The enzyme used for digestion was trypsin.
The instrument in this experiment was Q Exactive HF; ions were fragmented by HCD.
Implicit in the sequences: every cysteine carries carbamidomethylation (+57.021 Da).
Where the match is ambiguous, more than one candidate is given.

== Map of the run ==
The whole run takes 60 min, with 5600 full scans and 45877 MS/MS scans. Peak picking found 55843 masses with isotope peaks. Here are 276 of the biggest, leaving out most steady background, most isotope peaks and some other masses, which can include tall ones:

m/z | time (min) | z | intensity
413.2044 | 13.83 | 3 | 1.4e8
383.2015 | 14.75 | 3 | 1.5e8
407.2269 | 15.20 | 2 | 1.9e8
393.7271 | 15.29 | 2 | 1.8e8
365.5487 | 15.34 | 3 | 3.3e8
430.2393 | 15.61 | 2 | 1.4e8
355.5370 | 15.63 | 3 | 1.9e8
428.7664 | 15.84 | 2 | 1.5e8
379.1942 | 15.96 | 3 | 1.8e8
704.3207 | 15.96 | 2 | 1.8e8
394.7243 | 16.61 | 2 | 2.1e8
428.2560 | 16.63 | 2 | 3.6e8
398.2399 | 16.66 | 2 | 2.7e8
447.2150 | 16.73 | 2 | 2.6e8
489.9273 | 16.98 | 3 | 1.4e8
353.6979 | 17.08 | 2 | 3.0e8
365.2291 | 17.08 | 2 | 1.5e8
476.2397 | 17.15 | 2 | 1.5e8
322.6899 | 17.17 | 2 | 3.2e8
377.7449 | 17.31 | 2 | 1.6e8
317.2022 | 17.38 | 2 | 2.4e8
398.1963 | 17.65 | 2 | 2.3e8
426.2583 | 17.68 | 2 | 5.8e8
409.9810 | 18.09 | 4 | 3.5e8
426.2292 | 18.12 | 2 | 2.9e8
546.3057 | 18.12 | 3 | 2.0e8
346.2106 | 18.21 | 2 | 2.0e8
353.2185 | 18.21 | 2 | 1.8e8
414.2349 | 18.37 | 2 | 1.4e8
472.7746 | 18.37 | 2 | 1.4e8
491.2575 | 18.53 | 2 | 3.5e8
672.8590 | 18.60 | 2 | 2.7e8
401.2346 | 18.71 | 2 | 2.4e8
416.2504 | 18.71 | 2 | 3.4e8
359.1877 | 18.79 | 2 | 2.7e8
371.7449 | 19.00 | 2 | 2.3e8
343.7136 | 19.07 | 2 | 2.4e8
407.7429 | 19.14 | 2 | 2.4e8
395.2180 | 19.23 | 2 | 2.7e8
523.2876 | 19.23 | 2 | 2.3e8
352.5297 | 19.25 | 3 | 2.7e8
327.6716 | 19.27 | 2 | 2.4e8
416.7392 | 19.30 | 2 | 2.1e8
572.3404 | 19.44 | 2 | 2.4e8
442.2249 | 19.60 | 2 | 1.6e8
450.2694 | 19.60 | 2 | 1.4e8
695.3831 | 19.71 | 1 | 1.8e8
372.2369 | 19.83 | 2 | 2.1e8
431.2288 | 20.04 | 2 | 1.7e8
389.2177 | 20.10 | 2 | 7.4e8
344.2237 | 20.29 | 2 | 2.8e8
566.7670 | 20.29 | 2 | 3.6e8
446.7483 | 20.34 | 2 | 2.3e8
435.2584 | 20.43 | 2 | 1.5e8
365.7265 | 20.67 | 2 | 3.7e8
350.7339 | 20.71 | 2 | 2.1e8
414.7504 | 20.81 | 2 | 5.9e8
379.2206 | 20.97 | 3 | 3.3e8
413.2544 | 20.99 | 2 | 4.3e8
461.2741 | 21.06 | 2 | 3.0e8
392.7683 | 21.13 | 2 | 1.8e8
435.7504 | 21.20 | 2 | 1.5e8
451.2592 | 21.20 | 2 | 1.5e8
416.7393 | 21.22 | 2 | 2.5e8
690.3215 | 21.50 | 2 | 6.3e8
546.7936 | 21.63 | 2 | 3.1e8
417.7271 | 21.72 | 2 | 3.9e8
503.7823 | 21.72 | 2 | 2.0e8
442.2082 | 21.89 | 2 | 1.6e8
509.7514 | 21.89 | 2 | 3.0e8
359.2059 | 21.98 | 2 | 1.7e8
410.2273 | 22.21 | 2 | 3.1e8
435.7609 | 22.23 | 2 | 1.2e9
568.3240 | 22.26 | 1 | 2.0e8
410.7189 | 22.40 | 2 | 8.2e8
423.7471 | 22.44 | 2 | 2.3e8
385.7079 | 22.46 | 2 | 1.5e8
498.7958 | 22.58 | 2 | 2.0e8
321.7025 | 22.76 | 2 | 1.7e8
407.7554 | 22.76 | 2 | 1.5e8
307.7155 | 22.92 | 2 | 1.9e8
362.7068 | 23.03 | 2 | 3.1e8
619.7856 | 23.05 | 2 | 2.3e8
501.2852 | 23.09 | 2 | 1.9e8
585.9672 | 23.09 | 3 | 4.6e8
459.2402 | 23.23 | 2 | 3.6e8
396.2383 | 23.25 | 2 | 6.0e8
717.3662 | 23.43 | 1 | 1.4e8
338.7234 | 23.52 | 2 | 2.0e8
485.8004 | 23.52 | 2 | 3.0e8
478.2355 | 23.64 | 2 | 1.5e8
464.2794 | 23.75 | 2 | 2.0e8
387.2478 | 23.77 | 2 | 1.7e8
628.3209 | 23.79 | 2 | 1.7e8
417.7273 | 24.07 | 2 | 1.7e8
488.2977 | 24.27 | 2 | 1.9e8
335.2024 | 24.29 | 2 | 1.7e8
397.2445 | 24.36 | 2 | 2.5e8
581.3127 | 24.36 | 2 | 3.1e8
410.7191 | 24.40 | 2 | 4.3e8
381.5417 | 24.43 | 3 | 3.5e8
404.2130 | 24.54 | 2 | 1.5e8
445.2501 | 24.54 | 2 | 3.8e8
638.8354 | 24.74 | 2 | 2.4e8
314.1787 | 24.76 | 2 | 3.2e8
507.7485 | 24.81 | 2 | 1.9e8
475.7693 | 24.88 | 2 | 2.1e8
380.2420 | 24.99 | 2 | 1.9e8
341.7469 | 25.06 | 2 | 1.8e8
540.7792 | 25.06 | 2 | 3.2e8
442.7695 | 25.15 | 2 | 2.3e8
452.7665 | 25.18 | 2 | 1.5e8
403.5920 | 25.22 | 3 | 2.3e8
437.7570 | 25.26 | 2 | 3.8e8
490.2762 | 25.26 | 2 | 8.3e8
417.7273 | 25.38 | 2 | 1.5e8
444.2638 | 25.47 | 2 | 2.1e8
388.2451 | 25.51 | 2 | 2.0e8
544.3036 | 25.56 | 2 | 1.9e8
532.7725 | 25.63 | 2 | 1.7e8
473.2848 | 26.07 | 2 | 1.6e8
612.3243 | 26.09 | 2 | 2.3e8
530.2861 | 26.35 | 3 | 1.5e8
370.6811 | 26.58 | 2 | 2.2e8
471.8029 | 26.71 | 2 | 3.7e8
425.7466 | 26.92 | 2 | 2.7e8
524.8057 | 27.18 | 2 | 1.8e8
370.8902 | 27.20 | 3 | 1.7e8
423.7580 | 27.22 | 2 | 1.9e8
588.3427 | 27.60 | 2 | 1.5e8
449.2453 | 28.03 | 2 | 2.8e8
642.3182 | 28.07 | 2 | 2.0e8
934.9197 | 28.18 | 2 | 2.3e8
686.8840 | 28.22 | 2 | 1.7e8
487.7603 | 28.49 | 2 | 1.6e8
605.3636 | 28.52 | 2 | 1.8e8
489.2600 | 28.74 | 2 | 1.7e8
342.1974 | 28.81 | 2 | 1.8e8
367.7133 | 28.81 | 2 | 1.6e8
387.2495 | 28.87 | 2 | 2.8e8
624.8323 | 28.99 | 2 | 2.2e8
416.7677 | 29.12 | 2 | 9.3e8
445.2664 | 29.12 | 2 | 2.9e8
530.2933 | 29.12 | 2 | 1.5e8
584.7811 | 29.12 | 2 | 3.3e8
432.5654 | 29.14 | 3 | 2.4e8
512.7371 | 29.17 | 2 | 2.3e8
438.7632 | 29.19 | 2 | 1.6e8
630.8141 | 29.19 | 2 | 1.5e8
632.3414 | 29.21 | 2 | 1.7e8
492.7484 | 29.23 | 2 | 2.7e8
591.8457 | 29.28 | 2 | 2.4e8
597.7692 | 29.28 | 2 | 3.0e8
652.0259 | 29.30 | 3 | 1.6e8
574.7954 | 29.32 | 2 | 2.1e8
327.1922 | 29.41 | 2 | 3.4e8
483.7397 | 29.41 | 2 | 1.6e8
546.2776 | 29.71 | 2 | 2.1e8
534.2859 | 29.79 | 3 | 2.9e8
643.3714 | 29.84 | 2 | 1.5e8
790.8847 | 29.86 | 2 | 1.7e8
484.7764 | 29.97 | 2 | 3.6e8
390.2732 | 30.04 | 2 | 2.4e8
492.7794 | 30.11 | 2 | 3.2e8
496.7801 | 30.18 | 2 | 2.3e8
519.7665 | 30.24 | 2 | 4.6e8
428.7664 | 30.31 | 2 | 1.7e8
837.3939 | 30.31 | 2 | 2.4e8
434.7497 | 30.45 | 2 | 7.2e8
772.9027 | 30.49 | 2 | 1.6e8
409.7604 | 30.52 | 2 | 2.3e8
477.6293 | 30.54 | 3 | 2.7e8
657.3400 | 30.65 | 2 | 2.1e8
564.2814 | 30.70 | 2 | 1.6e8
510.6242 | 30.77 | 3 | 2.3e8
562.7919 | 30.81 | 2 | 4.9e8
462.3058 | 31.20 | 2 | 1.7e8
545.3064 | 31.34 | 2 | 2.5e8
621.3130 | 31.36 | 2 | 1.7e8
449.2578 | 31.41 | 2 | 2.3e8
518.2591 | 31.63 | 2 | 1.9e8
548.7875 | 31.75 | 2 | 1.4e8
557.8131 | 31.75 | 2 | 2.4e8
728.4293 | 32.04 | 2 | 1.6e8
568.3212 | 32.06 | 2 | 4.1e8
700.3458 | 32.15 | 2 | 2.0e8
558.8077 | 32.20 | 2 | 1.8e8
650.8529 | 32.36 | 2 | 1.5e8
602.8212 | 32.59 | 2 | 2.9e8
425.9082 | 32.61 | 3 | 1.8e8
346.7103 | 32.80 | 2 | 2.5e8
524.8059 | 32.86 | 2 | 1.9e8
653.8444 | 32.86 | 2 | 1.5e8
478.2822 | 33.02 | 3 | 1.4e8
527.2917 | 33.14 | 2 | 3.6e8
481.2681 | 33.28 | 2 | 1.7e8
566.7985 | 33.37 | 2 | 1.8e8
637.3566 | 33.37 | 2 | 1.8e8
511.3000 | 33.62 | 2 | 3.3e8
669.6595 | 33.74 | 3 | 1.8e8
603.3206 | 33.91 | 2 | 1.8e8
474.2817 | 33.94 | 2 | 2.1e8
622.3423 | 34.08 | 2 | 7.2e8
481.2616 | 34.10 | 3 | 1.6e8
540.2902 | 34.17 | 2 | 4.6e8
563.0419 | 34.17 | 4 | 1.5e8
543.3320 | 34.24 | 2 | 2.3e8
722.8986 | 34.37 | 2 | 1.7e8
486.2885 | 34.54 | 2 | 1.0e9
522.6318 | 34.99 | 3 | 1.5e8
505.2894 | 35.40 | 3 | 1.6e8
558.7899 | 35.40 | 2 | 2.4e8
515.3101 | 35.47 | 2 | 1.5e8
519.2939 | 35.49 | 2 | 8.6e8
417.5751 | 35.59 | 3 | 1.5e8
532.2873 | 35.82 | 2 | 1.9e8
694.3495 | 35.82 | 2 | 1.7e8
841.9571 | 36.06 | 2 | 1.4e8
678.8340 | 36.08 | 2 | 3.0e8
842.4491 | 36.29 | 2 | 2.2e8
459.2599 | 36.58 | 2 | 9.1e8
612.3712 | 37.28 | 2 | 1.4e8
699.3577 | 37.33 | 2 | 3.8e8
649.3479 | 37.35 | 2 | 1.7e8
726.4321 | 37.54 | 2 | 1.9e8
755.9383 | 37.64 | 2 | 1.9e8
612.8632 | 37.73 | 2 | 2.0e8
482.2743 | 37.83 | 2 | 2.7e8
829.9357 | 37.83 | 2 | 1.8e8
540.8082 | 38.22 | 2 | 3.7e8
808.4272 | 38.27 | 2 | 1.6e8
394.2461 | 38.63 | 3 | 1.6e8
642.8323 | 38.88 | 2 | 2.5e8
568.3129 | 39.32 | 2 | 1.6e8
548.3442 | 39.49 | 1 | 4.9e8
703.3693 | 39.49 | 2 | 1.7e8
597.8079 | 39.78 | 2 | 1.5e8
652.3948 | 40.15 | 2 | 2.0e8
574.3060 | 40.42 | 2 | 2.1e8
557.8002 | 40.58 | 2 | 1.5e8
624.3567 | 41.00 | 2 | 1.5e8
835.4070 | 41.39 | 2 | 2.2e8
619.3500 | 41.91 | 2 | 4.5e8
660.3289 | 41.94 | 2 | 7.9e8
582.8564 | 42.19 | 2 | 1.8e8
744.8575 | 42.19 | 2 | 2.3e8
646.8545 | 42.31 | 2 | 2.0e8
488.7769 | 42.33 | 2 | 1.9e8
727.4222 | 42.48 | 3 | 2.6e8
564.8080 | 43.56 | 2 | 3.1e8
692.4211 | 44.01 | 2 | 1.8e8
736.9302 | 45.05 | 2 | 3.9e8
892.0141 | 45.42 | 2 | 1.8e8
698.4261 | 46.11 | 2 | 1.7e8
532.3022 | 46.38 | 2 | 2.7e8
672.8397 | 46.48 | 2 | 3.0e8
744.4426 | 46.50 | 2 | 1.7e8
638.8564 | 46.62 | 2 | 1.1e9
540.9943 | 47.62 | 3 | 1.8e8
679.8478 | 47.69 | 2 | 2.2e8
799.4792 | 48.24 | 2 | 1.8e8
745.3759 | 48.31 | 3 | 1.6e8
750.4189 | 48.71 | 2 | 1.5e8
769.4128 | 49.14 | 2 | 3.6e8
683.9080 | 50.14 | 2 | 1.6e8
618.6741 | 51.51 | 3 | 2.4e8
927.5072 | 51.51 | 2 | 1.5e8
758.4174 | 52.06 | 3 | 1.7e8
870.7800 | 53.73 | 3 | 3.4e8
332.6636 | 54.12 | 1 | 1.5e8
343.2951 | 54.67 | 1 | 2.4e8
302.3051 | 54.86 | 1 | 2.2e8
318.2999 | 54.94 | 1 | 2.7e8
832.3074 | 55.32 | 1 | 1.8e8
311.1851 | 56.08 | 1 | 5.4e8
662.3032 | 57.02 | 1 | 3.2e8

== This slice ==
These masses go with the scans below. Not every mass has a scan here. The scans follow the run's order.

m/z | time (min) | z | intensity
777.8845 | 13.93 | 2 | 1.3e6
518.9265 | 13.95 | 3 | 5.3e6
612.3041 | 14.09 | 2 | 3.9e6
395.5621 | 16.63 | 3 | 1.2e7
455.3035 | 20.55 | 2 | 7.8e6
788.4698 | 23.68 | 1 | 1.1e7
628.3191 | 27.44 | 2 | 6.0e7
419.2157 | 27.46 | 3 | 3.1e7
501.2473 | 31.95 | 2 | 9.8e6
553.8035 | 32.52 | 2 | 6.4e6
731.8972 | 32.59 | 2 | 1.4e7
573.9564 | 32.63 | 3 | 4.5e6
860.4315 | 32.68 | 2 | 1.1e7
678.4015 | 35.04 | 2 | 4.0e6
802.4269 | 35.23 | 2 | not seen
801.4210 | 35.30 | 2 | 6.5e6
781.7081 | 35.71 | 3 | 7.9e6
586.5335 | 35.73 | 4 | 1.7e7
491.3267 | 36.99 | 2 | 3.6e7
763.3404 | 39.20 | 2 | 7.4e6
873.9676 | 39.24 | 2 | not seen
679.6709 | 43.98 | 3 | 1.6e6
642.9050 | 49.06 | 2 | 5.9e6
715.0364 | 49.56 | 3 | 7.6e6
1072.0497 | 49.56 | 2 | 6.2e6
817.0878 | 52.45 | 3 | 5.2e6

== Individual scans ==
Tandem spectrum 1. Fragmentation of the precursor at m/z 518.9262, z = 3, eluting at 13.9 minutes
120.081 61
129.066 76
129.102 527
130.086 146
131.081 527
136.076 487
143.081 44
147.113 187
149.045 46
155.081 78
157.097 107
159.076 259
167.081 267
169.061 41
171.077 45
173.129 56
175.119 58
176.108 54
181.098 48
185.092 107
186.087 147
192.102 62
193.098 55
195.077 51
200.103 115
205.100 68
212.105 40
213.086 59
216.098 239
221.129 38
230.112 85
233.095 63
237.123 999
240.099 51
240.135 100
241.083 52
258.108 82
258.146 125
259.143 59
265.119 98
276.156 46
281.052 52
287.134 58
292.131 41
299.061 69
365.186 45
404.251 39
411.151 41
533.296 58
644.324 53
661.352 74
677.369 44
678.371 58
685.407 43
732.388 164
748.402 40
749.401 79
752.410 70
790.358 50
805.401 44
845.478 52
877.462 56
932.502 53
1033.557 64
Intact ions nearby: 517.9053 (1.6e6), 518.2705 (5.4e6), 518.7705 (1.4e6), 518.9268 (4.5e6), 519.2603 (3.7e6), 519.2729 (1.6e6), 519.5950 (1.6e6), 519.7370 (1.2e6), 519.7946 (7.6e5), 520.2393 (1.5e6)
Sequences that fit:
1. TYQETSLAQEKEK (99%)
Peak identities:
ion	m/z
y1	147.113
y2	276.156
y3	404.251
y4	533.296
y5	661.352
y6	732.388
y7	845.478
y8	932.502
y9	1033.557
b2	265.119
y1-H2O	129.102
y1-NH3	130.086
y2-H2O	258.146
y5-NH3	644.324
a2	237.123
a3	365.186
Imm-Y	136.076
Looks chimeric with: SAGAAAQLM[Oxidation]AK, charge 2, m/z 517.77; its peaks: b2 159.076, b3 216.098, b4 287.134, y6 677.369, y7 748.402

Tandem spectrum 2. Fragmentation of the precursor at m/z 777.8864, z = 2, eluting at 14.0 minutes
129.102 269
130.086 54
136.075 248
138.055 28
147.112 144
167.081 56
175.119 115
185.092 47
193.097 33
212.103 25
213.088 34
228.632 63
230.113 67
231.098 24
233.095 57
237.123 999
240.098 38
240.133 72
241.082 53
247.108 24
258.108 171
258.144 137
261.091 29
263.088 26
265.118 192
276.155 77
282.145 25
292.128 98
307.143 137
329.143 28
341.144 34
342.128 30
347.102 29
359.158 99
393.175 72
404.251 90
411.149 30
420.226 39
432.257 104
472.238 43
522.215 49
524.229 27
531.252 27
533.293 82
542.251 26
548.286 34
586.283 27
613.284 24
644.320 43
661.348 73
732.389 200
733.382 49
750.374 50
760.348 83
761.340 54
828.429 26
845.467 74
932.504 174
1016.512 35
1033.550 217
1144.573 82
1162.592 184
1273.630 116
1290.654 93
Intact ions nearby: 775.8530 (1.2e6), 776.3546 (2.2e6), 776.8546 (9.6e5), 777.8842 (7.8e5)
Same neutral mass as scan 1, at another charge and at about the same time. Recurring here: that scan's y2, y3, y4, y5, y6, y7, y8 and y9.
Sequences that fit:
1. TYQETSLAQEKEK (99%)
Peak identities:
ion	m/z
y1	147.112
y2	276.155
y3	404.251
y4	533.293
y5	661.348
y6	732.389
y7	845.467
y8	932.504
y9	1033.550
y10	1162.592
y11	1290.654
b2	265.118
b3	393.175
b4	522.215
y1-H2O	129.102
y1-NH3	130.086
y2-H2O	258.144
y5-NH3	644.320
y9-NH3	1016.512
y10-H2O	1144.573
y11-NH3	1273.630
b2-H2O	247.108
a2	237.123
internal ET-H2O	213.088
internal QE-CO	230.113
internal ET	231.098
internal QE-H2O	240.098
internal QE	258.108
internal YQ	292.128
internal AQE	329.143
internal QET-H2O	341.144
internal QET	359.158
Imm-Y	136.075

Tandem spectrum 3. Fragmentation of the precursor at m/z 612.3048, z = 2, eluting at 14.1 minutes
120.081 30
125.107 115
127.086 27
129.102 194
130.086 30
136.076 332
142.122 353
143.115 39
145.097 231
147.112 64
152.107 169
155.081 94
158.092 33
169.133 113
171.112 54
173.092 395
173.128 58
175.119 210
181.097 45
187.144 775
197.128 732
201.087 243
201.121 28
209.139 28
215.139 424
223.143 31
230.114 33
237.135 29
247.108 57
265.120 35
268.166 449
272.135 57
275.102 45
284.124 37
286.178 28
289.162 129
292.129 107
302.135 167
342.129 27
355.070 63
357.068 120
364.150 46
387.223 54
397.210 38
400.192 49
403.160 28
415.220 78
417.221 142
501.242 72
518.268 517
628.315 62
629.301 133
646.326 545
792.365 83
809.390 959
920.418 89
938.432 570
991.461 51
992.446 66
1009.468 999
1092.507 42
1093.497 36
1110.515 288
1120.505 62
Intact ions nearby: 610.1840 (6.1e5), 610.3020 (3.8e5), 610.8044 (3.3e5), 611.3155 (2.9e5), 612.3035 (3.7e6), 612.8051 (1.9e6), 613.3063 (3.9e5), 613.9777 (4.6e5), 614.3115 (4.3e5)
Sequences that fit:
1. LTAEYQTQNR (99%)
Peak identities:
ion	m/z
y1	175.119
y2	289.162
y3	417.221
y4	518.268
y5	646.326
y6	809.390
y7	938.432
y8	1009.468
y9	1110.515
b2	215.139
b3	286.178
b4	415.220
y1-NH3	158.092
y2-NH3	272.135
y3-NH3	400.192
y4-NH3	501.242
y5-H2O	628.315
y5-NH3	629.301
y6-NH3	792.365
y7-H2O	920.418
y8-H2O	991.461
y8-NH3	992.446
y9-H2O	1092.507
y9-NH3	1093.497
b2-H2O	197.128
b3-H2O	268.166
b4-H2O	397.210
a2	187.144
a4	387.223
internal TA-CO	145.097
internal TA-H2O	155.081
internal TA	173.092
internal AE	201.087
internal QT	230.114
internal TAE-H2O	284.124
internal YQ	292.129
internal TAE	302.135
internal AEY	364.150
Imm-Y	136.076

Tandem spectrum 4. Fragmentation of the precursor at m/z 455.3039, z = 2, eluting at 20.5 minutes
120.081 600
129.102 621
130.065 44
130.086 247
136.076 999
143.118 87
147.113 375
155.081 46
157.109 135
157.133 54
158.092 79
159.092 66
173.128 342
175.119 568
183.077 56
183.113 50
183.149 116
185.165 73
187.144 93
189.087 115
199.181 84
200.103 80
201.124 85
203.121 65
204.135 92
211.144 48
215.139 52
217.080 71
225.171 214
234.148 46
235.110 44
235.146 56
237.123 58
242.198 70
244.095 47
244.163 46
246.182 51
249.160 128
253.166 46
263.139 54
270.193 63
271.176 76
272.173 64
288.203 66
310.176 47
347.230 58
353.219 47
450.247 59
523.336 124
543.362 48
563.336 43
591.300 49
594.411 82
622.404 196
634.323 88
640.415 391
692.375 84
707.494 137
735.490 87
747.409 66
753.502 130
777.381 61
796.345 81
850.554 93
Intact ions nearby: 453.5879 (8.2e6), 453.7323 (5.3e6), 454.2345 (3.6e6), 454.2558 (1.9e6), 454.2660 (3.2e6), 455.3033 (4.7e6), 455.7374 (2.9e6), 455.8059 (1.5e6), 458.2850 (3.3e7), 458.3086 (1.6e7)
Sequences that fit:
1. RIPGVVIR (99%)
Peak identities:
ion	m/z
y1	175.119
y2	288.203
y5	543.362
y6	640.415
y7	753.502
b2	270.193
b5	523.336
b6	622.404
b7	735.490
y1-H2O	157.109
y1-NH3	158.092
y2-NH3	271.176
b2-NH3	253.166
a2	242.198
a6	594.411
a7	707.494
internal PGVV	353.219

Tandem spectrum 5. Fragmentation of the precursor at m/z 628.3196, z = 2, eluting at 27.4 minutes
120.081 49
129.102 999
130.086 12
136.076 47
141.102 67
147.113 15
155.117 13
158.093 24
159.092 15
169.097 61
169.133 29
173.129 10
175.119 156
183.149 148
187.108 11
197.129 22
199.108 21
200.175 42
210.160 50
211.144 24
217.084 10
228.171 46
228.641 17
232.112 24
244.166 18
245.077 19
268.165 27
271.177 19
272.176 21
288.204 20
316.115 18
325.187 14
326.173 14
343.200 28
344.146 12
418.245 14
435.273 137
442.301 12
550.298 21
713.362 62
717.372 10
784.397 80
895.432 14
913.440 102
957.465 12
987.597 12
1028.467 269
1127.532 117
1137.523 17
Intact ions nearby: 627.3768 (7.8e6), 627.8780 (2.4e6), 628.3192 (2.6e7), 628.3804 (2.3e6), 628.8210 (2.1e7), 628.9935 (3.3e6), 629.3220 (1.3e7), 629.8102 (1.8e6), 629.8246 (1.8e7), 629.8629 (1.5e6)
Sequences that fit:
1. KVDEAYDFLR (99%)
Peak identities:
ion	m/z
y1	175.119
y2	288.204
y3	435.273
y4	550.298
y5	713.362
y6	784.397
y7	913.440
y8	1028.467
y9	1127.532
b2	228.171
b3	343.200
y1-NH3	158.093
y2-NH3	271.177
y3-NH3	418.245
y7-H2O	895.432
b2-H2O	210.160
b2-NH3	211.144
b3-H2O	325.187
b3-NH3	326.173
a2	200.175
internal DE-CO	217.084
internal DE	245.077
internal DEA	316.115
internal VDE	344.146
Imm-F	120.081
Imm-Y	136.076

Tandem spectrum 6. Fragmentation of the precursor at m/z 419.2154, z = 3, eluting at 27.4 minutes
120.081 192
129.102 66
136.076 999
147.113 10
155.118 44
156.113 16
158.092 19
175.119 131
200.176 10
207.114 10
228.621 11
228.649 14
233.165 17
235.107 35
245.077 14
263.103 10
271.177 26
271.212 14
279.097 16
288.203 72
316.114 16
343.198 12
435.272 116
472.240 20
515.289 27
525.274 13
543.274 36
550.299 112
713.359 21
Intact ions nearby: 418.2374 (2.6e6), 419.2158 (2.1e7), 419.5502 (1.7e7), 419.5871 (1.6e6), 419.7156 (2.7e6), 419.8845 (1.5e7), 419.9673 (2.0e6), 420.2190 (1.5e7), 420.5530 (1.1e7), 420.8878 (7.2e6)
The same neutral mass as scan 5, in a different charge state and at about the same time. Shared peaks include scan 5's b3, y1, y2, y3, y4 and y5.
Sequences that fit:
1. KVDEAYDFLR (99%)
Peak identities:
ion	m/z
y1	175.119
y2	288.203
y3	435.272
y4	550.299
y5	713.359
b3	343.198
b4	472.240
b5	543.274
y1-NH3	158.092
y2-NH3	271.177
a2	200.176
internal AY-CO	207.114
internal AY	235.107
internal DE	245.077
internal DF	263.103
internal YD	279.097
internal DEA	316.114
Imm-F	120.081
Imm-Y	136.076

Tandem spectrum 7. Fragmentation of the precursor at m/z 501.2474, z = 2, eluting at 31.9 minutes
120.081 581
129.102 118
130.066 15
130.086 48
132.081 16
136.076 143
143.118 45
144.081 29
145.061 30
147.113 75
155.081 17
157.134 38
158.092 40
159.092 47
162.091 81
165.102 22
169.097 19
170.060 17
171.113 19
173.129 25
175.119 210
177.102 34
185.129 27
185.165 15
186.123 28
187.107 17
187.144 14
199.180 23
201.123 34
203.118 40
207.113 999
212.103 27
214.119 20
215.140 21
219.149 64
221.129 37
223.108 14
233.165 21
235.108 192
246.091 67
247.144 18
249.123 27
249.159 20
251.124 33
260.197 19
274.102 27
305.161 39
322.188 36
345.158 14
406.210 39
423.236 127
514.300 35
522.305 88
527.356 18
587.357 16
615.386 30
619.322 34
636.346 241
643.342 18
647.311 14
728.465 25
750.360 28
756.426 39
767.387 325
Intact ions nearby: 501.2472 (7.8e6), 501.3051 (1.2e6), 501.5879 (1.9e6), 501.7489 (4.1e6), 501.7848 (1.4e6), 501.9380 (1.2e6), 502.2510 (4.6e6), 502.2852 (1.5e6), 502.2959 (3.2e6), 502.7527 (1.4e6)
Sequences that fit:
1. SFMNVTFR (99%)
Peak identities:
ion	m/z
y1	175.119
y2	322.188
y3	423.236
y4	522.305
y5	636.346
y6	767.387
b2	235.108
y1-NH3	158.092
y2-NH3	305.161
y3-NH3	406.210
y5-NH3	619.322
y6-NH3	750.360
a2	207.113
internal VT-CO	173.129
internal NV-CO	186.123
internal VT	201.123
internal NV	214.119
internal TF-CO	221.129
internal MN	246.091
internal TF	249.123
internal MNV	345.158
Imm-F	120.081

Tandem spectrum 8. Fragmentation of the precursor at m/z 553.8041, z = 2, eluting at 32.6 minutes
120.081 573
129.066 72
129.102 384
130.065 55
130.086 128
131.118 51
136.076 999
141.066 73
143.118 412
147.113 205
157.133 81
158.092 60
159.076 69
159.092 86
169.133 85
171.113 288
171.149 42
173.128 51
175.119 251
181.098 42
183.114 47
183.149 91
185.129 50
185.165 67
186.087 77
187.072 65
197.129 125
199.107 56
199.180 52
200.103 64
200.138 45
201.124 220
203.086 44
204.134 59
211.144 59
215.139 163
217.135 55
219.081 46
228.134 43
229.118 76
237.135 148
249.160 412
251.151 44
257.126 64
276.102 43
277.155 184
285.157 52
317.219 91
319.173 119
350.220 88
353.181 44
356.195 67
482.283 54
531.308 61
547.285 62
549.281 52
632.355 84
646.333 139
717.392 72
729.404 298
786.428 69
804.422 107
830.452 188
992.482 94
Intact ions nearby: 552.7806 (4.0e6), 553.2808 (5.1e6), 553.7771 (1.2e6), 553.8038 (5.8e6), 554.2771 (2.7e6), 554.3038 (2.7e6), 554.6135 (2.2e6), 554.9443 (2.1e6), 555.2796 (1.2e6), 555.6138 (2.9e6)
Sequences that fit:
1. YITPTWGIR (99%)
Peak identities:
ion	m/z
y1	175.119
y4	531.308
y5	632.355
y6	729.404
y7	830.452
b2	277.155
y1-NH3	158.092
a2	249.160
Imm-Y	136.076
Imm-W	159.092

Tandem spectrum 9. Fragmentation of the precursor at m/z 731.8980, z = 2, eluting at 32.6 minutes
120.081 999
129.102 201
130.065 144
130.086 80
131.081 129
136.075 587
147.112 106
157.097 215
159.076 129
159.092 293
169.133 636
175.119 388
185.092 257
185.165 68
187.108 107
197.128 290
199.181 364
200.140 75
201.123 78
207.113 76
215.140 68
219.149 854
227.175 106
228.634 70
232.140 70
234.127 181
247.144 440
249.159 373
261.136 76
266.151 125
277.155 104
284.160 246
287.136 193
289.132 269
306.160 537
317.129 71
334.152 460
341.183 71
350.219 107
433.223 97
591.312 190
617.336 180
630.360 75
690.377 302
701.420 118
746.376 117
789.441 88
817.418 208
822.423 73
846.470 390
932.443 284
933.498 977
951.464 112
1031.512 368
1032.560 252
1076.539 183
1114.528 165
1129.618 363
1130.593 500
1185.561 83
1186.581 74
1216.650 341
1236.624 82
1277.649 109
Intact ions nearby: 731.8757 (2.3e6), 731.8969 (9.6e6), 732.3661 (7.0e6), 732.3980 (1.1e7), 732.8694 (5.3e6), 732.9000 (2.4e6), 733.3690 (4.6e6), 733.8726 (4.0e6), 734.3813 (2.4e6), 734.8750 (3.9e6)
Sequences that fit:
1. FVSPVSGVVTSVER (99%)
Peak identities:
ion	m/z
y1	175.119
y5	591.312
y6	690.377
y7	789.441
y8	846.470
y9	933.498
y10	1032.560
y11	1129.618
y12	1216.650
b2	247.144
y2-NH3	287.136
a2	219.149
internal VSP-H2O	266.151
internal VSP	284.160
internal PVSG	341.183
Imm-F	120.081
Looks chimeric with: WFVVDAEGQTVGR, charge 2, m/z 732.37; its peaks: y2 232.140, b2 334.152, b3 433.223, y6 617.336, y7 746.376, y8 817.418, y9 932.443, y10 1031.512, y12 1277.649

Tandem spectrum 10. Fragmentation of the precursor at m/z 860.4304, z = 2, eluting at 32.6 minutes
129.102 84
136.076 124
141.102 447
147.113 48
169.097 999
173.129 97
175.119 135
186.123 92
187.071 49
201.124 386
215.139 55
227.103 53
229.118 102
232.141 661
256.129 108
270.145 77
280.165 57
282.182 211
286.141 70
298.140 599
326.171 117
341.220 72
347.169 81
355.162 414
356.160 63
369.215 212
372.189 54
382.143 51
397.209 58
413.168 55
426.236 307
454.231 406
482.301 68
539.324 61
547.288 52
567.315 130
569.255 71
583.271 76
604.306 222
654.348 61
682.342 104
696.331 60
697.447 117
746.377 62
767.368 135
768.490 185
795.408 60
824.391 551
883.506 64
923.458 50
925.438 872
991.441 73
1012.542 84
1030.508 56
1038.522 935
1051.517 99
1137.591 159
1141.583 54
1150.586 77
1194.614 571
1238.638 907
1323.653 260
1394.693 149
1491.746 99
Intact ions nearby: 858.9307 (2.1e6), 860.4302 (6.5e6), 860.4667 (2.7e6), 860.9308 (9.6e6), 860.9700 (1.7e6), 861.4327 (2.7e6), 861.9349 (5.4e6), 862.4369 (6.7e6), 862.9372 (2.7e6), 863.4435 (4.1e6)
Sequences that fit:
1. DLPAEGVITGYGTVDGR (99%)
Peak identities:
ion	m/z
y1	175.119
y2	232.141
y3	347.169
y5	547.288
y6	604.306
y7	767.368
y8	824.391
y9	925.438
y10	1038.522
y11	1137.591
y12	1194.614
y13	1323.653
y14	1394.693
y15	1491.746
y15 2+	746.377
b2	229.118
b3	326.171
b4	397.209
b6	583.271
b7	682.342
a2	201.124
a4	369.215
a7	654.348
internal PA-CO	141.102
internal PA	169.097
internal EG	187.071
internal IT	215.139
internal LPA	282.182
internal EGV	286.141
internal PAE	298.140
internal PAEG	355.162
internal PAEGV	454.231
internal PAEGVI	567.315
Imm-Y	136.076

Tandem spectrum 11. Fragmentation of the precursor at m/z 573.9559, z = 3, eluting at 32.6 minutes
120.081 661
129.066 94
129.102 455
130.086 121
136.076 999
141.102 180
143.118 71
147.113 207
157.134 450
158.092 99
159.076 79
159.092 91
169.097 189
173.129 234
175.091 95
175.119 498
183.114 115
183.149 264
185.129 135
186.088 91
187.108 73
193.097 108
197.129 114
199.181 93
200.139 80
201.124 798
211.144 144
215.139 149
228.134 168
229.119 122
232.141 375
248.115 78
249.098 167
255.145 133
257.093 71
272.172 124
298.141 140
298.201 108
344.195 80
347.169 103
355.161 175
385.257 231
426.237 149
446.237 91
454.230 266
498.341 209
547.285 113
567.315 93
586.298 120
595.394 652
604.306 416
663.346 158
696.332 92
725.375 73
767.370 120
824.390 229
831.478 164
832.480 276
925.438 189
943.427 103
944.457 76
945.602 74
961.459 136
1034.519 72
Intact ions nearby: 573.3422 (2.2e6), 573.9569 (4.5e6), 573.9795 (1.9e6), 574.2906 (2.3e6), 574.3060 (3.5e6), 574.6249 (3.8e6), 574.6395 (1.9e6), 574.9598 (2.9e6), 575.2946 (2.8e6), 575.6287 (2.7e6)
The same neutral mass as scan 10, in a different charge state and at about the same time. Recurring here: that scan's y1, y2, y3, y5, y6, y7, y8 and y9.
Sequences that fit:
1. DLPAEGVITGYGTVDGR (99%)
Peak identities:
ion	m/z
y1	175.119
y2	232.141
y3	347.169
y4	446.237
y5	547.285
y6	604.306
y7	767.370
y8	824.390
y9	925.438
b2	229.119
y1-NH3	158.092
y6-H2O	586.298
a2	201.124
internal PAE	298.141
internal PAEG	355.161
internal PAEGV	454.230
internal PAEGVI	567.315
Imm-Y	136.076

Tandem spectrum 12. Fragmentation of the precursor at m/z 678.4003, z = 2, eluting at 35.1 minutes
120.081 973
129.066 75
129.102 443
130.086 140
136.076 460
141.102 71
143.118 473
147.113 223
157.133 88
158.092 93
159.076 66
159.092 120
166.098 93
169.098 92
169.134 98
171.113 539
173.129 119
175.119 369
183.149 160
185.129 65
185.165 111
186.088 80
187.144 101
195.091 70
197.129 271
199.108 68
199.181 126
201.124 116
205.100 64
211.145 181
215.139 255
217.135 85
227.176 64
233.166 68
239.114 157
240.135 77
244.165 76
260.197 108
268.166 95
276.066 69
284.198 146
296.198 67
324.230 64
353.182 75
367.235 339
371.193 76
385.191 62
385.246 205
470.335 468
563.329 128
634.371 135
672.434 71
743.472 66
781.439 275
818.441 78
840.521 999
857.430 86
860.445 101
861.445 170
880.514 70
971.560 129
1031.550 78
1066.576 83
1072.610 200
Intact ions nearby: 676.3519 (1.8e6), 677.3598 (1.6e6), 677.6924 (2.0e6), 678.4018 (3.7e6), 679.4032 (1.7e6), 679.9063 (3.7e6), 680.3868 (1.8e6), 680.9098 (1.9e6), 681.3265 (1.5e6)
Sequences that fit:
1. AVITMPATTPLLK (99%)
Peak identities:
ion	m/z
y1	147.113
y2	260.197
y4	470.335
y6	672.434
y7	743.472
y8	840.521
y9	971.560
y10	1072.610
b2	171.113
b3	284.198
b4	385.246
y1-H2O	129.102
y1-NH3	130.086
y12-NH3 2+	634.371
b4-H2O	367.235
a2	143.118
internal PLL	324.230
internal PATT	371.193

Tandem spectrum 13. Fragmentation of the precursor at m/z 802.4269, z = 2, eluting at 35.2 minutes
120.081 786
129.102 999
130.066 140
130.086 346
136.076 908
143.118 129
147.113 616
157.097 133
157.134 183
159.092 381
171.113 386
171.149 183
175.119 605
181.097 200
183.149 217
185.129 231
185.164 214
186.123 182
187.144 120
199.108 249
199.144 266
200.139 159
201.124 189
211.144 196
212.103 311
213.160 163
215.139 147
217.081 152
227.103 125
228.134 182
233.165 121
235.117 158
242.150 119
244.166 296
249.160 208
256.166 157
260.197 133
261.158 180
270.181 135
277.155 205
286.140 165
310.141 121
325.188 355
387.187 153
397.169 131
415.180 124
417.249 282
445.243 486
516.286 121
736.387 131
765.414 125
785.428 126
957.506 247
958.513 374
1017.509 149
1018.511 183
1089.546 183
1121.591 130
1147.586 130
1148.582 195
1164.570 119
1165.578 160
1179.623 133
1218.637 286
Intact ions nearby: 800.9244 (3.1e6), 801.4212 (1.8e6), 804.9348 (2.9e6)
Sequences that fit:
1. LPNLFGGSADLAPSNK selected as M+3 (60%)
Peak identities:
ion	m/z
y1	147.113
y2	261.158
y4	445.243
y5	516.286
b2	211.144
b3	325.188
y1-H2O	129.102
y1-NH3	130.086
a2	183.149
internal SADL	387.187
Imm-F	120.081

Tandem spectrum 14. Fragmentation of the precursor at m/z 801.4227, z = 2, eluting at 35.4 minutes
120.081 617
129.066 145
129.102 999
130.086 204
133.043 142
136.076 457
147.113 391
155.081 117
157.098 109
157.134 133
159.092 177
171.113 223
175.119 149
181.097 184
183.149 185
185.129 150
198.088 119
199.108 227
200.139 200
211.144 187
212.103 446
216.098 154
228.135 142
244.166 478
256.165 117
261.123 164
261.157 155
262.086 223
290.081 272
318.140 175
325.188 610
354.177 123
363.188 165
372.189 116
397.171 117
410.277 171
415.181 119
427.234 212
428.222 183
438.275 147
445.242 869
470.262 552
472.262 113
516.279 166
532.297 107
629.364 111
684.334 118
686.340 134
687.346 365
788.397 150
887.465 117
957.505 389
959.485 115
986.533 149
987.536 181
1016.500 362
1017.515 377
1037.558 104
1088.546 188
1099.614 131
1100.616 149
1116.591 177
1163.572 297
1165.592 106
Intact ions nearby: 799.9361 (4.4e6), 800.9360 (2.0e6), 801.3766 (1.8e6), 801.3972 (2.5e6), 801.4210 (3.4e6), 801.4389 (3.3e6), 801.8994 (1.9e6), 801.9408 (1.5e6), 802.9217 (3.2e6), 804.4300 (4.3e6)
Sequences that fit:
1. LPNLFGGSADLAPSNK selected as M+1 (99%)
Peak identities:
ion	m/z
y1	147.113
y2	261.157
y4	445.242
y5	516.279
y6	629.364
y10	959.485
y11	1016.500
y12	1163.572
b2	211.144
b3	325.188
b4	438.275
y1-H2O	129.102
y1-NH3	130.086
y4-H2O	427.234
y14-NH3 2+	687.346
a2	183.149
a4	410.277
internal GSA-H2O	198.088
internal GSA	216.098
Imm-F	120.081

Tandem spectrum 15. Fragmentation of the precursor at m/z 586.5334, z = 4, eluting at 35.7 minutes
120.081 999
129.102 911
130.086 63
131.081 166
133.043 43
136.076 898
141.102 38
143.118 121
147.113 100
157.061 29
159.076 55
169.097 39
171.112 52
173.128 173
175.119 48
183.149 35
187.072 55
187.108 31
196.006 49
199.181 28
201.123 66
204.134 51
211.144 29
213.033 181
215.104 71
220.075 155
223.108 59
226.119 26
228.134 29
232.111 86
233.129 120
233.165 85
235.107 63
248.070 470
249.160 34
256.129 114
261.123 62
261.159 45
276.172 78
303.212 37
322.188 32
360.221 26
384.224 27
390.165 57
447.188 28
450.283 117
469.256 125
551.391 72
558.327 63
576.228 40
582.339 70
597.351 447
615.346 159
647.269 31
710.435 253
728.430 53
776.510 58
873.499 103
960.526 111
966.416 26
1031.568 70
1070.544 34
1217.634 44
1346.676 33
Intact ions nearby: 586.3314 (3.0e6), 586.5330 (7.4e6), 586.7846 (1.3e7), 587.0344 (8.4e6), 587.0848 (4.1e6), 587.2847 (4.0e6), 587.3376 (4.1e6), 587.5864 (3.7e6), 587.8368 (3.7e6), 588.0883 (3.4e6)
Sequences that fit:
1. SCVDFKPYEGEASYIFFRK (99%)
Peak identities:
ion	m/z
y1	147.113
y2	303.212
y3	450.283
y4	597.351
y5	710.435
y6	873.499
y7	960.526
y8	1031.568
y10	1217.634
y11	1346.676
b2	248.070
y1-H2O	129.102
y1-NH3	130.086
a2	220.075
internal AS-CO	131.081
internal AS	159.076
internal EG	187.072
internal VD-CO	187.108
internal VD	215.104
internal PY-CO	233.129
internal IF-CO	233.165
internal PY	261.123
internal IF	261.159
internal FK	276.172
internal PYE	390.165
internal PYEG	447.188
internal PYEGE	576.228
internal PYEGEA	647.269
Imm-F	120.081
Imm-C(cam)	133.043
Imm-Y	136.076

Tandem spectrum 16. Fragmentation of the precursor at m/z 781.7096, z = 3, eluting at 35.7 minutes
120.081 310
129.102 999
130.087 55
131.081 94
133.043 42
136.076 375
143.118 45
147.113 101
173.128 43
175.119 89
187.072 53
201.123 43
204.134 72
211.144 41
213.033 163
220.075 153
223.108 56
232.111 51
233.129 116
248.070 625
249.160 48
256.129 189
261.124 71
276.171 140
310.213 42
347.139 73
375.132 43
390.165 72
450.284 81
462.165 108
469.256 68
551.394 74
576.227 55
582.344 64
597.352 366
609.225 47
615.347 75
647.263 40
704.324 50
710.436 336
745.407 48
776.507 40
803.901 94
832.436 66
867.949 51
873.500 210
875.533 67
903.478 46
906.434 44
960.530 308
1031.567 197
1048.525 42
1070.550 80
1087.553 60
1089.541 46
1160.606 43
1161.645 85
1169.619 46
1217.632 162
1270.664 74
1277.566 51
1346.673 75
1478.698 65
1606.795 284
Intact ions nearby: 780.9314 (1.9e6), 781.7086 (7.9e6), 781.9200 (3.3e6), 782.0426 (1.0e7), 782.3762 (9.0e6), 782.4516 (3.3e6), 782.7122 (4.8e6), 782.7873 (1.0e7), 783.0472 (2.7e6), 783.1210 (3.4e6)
The same neutral mass as scan 15, at another charge and at about the same time. Shared peaks include that scan's y3, y4, y5, y6, y7, y8, y10 and y11.
Sequences that fit:
1. SCVDFKPYEGEASYIFFRK (99%)
Peak identities:
ion	m/z
y1	147.113
y3	450.284
y4	597.352
y5	710.436
y6	873.500
y7	960.530
y8	1031.567
y9	1160.606
y10	1217.632
y11	1346.673
y13	1606.795
y13 2+	803.901
y14 2+	867.949
y17 2+	1048.525
b2	248.070
b3	347.139
b4	462.165
y1-H2O	129.102
y1-NH3	130.087
a2	220.075
internal EG	187.072
internal PY-CO	233.129
internal PY	261.124
internal FK	276.171
internal CVD	375.132
internal PYE	390.165
internal PYEGE	576.227
internal PYEGEA	647.263
Imm-F	120.081
Imm-C(cam)	133.043
Imm-Y	136.076

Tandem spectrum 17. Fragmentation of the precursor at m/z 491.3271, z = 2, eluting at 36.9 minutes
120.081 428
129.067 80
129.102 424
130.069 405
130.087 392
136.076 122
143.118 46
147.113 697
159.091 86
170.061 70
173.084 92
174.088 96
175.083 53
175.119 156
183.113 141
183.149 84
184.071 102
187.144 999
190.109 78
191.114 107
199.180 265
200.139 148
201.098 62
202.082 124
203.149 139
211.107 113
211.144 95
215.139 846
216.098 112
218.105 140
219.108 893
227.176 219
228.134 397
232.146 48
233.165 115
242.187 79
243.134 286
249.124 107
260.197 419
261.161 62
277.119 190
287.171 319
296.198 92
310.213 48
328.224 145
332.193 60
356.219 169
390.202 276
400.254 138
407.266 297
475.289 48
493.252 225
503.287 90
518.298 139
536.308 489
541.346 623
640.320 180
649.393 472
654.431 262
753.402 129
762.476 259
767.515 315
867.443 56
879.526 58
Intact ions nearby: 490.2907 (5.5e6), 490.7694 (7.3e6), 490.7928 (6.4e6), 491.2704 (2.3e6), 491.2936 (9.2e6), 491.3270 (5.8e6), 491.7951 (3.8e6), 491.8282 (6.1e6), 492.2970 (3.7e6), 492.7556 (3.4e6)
Sequences that fit:
1. TLILPIVGR (70%)
Peak identities:
ion	m/z
y1	175.119
y5	541.346
y6	654.431
y7	767.515
b2	215.139
b3	328.224
b3-H2O	310.213
a2	187.144

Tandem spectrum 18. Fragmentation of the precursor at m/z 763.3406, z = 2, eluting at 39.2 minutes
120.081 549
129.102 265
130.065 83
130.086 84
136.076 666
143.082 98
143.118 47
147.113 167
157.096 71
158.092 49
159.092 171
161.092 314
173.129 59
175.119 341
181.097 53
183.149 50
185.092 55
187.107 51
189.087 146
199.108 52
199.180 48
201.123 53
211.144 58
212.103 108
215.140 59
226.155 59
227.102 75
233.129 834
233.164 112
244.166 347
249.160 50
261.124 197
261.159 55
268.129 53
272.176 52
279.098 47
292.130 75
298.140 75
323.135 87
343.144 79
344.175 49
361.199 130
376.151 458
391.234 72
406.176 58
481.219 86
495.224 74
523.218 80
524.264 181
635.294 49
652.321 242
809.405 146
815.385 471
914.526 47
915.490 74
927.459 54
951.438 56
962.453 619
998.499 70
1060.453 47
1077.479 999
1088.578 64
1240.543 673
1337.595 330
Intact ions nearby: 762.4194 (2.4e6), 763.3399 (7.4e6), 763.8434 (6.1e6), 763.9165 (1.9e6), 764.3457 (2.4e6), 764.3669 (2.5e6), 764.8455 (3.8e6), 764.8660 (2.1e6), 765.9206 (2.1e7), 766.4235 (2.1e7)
Sequences that fit:
1. TSPYDFYQYWR (99%)
Peak identities:
ion	m/z
y1	175.119
y2	361.199
y3	524.264
y4	652.321
y5	815.385
y6	962.453
y7	1077.479
y8	1240.543
y9	1337.595
b2	189.087
y1-NH3	158.092
y2-NH3	344.175
y4-NH3	635.294
y7-NH3	1060.453
b3-H2O	268.129
a2	161.092
internal SP-CO	157.096
internal SP	185.092
internal PY-CO	233.129
internal PY	261.124
internal YD	279.098
internal YQ	292.130
internal PYD	376.151
internal PYDF	523.218
Imm-F	120.081
Imm-Y	136.076
Imm-W	159.092

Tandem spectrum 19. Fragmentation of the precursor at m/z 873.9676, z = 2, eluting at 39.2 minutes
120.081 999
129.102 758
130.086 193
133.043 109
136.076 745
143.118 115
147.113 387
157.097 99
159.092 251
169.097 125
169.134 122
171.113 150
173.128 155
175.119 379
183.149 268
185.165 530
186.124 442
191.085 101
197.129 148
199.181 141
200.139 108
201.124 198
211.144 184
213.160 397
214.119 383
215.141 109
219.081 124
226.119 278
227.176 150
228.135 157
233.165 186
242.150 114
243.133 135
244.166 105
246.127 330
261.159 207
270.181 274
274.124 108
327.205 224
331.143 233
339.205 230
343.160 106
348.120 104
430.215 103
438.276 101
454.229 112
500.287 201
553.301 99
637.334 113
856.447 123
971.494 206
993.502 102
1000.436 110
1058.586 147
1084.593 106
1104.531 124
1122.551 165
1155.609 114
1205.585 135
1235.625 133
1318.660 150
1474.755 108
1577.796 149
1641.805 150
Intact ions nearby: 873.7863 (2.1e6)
Sequences that fit:
1. GVILEIEDLQTNQFK (99%)
Peak identities:
ion	m/z
y1	147.113
y5	637.334
y8	993.502
y9	1122.551
y10	1235.625
b2	157.097
b3	270.181
y1-NH3	130.086
y9-H2O	1104.531
a2	129.102
Imm-F	120.081

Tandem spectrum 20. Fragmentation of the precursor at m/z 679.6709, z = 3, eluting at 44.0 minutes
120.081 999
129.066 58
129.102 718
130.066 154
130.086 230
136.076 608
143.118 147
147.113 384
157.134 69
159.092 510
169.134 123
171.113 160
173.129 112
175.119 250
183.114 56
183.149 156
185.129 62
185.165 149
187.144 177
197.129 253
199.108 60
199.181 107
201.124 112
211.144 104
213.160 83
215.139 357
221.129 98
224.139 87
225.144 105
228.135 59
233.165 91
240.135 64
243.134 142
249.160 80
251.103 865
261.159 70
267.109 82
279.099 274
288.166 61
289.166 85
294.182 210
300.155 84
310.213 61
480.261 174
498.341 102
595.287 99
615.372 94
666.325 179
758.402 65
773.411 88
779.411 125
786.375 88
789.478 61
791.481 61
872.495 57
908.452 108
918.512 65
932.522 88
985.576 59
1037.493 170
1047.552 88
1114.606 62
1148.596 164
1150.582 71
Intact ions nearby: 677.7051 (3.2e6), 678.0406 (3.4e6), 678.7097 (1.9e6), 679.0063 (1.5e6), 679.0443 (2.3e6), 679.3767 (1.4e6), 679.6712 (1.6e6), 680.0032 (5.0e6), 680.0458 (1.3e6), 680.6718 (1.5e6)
Sequences that fit:
1. DYLKEHTLEELADWFK (99%)
Peak identities:
ion	m/z
y1	147.113
y2	294.182
y3	480.261
y4	595.287
y5	666.325
y6	779.411
y7	908.452
y8	1037.493
y9	1150.582
b2	279.099
b6	786.375
y1-H2O	129.102
y1-NH3	130.086
a2	251.103
internal LA-CO	157.134
internal LA	185.129
internal TL-CO	187.144
internal TL-H2O	197.129
internal TL	215.139
internal LE	243.134
internal EH	267.109
internal LAD	300.155
Imm-F	120.081
Imm-Y	136.076
Imm-W	159.092

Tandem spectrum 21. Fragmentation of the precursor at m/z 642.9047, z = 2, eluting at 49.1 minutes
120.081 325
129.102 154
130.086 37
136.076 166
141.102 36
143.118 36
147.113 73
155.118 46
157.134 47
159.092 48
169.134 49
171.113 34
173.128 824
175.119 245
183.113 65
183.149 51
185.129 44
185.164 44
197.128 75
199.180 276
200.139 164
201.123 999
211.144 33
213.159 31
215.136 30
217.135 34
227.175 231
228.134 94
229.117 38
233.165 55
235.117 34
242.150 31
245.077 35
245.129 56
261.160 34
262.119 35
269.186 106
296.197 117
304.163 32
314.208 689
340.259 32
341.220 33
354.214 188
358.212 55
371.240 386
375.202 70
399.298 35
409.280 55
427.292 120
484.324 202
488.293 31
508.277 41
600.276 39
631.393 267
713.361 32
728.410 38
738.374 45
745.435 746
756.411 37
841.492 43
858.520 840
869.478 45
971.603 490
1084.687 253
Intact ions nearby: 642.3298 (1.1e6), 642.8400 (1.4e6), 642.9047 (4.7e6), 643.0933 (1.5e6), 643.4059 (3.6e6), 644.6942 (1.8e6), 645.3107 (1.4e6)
Sequences that fit:
1. SLLLLNFLPVR (99%)
Peak identities:
ion	m/z
y1	175.119
y3	371.240
y4	484.324
y5	631.393
y6	745.435
y7	858.520
y8	971.603
y9	1084.687
b2	201.123
b3	314.208
b4	427.292
y3-NH3	354.214
y6-NH3	728.410
y7-NH3	841.492
b2-H2O	183.113
b3-H2O	296.197
b4-H2O	409.280
a2	173.128
a4	399.298
internal PV-CO	169.134
internal LP-CO	183.149
internal PV	197.128
internal LL-CO	199.180
internal LN-CO	200.139
internal LP	211.144
internal LL	227.175
internal LN	228.134
internal FL-CO	233.165
internal FL	261.160
internal NF	262.119
internal LLL	340.259
internal LLN	341.220
internal FLP	358.212
internal LNF	375.202
Imm-F	120.081

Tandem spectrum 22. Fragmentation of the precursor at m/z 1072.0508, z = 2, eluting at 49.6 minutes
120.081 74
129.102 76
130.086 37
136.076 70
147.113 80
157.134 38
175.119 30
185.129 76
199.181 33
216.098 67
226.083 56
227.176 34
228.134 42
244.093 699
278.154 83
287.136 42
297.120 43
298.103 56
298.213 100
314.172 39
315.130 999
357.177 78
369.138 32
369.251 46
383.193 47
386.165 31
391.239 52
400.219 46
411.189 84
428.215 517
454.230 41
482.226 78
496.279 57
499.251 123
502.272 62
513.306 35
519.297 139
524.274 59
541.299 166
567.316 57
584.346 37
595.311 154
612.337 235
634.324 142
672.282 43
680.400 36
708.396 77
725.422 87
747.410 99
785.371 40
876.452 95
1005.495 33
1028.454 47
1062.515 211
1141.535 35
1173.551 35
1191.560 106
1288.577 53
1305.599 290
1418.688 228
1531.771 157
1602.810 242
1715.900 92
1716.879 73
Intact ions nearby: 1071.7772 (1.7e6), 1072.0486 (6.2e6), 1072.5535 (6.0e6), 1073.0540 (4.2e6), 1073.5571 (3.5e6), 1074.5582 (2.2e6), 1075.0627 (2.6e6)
Sequences that fit:
1. NEALIALLNEGEELDQLMK (99%)
Peak identities:
ion	m/z
y1	147.113
y2	278.154
y3	391.239
y4	519.297
y5	634.324
y6	747.410
y7	876.452
y8	1005.495
y9	1062.515
y10	1191.560
y11	1305.599
y12	1418.688
y13	1531.771
y14	1602.810
y15	1715.900
b2	244.093
b3	315.130
b4	428.215
b5	541.299
b6	612.337
b7	725.422
y1-H2O	129.102
y1-NH3	130.086
y4-NH3	502.272
y10-H2O	1173.551
y11-NH3	1288.577
b2-H2O	226.083
b3-H2O	297.120
b3-NH3	298.103
b4-NH3	411.189
b5-NH3	524.274
b6-NH3	595.311
b7-NH3	708.396
a2	216.098
a3	287.136
a4	400.219
a5	513.306
a6	584.346
internal AL-CO	157.134
internal AL	185.129
internal LI-CO	199.181
internal LI	227.176
internal LN	228.134
internal ALI	298.213
internal EAL	314.172
internal LNE	357.177
internal ALIA	369.251

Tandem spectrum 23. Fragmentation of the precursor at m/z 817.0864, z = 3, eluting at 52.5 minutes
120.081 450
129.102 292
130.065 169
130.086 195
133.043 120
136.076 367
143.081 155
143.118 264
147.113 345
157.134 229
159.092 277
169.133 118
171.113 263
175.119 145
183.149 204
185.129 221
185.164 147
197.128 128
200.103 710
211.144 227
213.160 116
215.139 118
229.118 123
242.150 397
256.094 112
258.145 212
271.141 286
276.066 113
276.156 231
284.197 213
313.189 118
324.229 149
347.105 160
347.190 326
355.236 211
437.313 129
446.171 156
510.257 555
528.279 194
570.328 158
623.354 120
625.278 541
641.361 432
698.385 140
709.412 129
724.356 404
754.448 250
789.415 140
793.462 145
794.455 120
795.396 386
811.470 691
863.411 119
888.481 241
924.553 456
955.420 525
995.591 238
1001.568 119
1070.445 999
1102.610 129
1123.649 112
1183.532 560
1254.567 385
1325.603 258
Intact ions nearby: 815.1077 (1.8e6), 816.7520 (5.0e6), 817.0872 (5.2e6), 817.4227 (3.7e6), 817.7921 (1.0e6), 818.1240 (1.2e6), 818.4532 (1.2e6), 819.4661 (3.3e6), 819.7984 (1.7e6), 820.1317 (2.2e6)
Sequences that fit:
1. IGIASQALGIAQAALDCAVDYAEK selected as M+1 (99%)
Peak identities:
ion	m/z
y1	147.113
y2	276.156
y3	347.190
y4	510.257
y5	625.278
y6	724.356
y7	795.396
y8	955.420
y9	1070.445
y10	1183.532
y11	1254.567
y12	1325.603
b2	171.113
b3	284.197
b4	355.236
b6	570.328
b7	641.361
b8	754.448
b9	811.470
b10	924.553
b11	995.591
b12	1123.649
y1-H2O	129.102
y1-NH3	130.086
y2-H2O	258.145
b7-H2O	623.354
b9-H2O	793.462
a2	143.118
internal AA	143.081
internal IA-CO	157.134
internal IA	185.129
internal QA	200.103
internal LD	229.118
internal GIA	242.150
internal AQA	271.141
internal DC	276.066
internal QAL	313.189
internal DCA	347.105
internal DCAV	446.171
Imm-C(cam)	133.043
Imm-Y	136.076

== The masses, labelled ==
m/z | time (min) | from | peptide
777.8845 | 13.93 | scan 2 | TYQETSLAQEKEK
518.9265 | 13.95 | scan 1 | TYQETSLAQEKEK
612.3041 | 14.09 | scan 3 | LTAEYQTQNR
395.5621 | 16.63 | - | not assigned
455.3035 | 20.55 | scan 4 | RIPGVVIR
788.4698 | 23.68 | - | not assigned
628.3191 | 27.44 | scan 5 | KVDEAYDFLR
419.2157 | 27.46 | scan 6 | KVDEAYDFLR
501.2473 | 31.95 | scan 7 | SFMNVTFR
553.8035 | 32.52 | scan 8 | YITPTWGIR
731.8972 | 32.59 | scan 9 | FVSPVSGVVTSVER
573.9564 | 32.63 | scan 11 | DLPAEGVITGYGTVDGR
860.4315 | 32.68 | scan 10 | DLPAEGVITGYGTVDGR
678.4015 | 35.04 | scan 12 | AVITMPATTPLLK
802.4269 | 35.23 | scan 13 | LPNLFGGSADLAPSNK selected as M+3 (uncertain)
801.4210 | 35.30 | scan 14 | LPNLFGGSADLAPSNK selected as M+1
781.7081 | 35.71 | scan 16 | SCVDFKPYEGEASYIFFRK
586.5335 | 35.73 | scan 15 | SCVDFKPYEGEASYIFFRK
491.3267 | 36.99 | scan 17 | TLILPIVGR (uncertain)
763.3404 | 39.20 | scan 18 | TSPYDFYQYWR
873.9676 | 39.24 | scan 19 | GVILEIEDLQTNQFK
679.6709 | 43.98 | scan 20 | DYLKEHTLEELADWFK
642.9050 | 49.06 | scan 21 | SLLLLNFLPVR
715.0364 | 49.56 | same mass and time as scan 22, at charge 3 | NEALIALLNEGEELDQLMK
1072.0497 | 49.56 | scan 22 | NEALIALLNEGEELDQLMK
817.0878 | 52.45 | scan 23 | IGIASQALGIAQAALDCAVDYAEK selected as M+1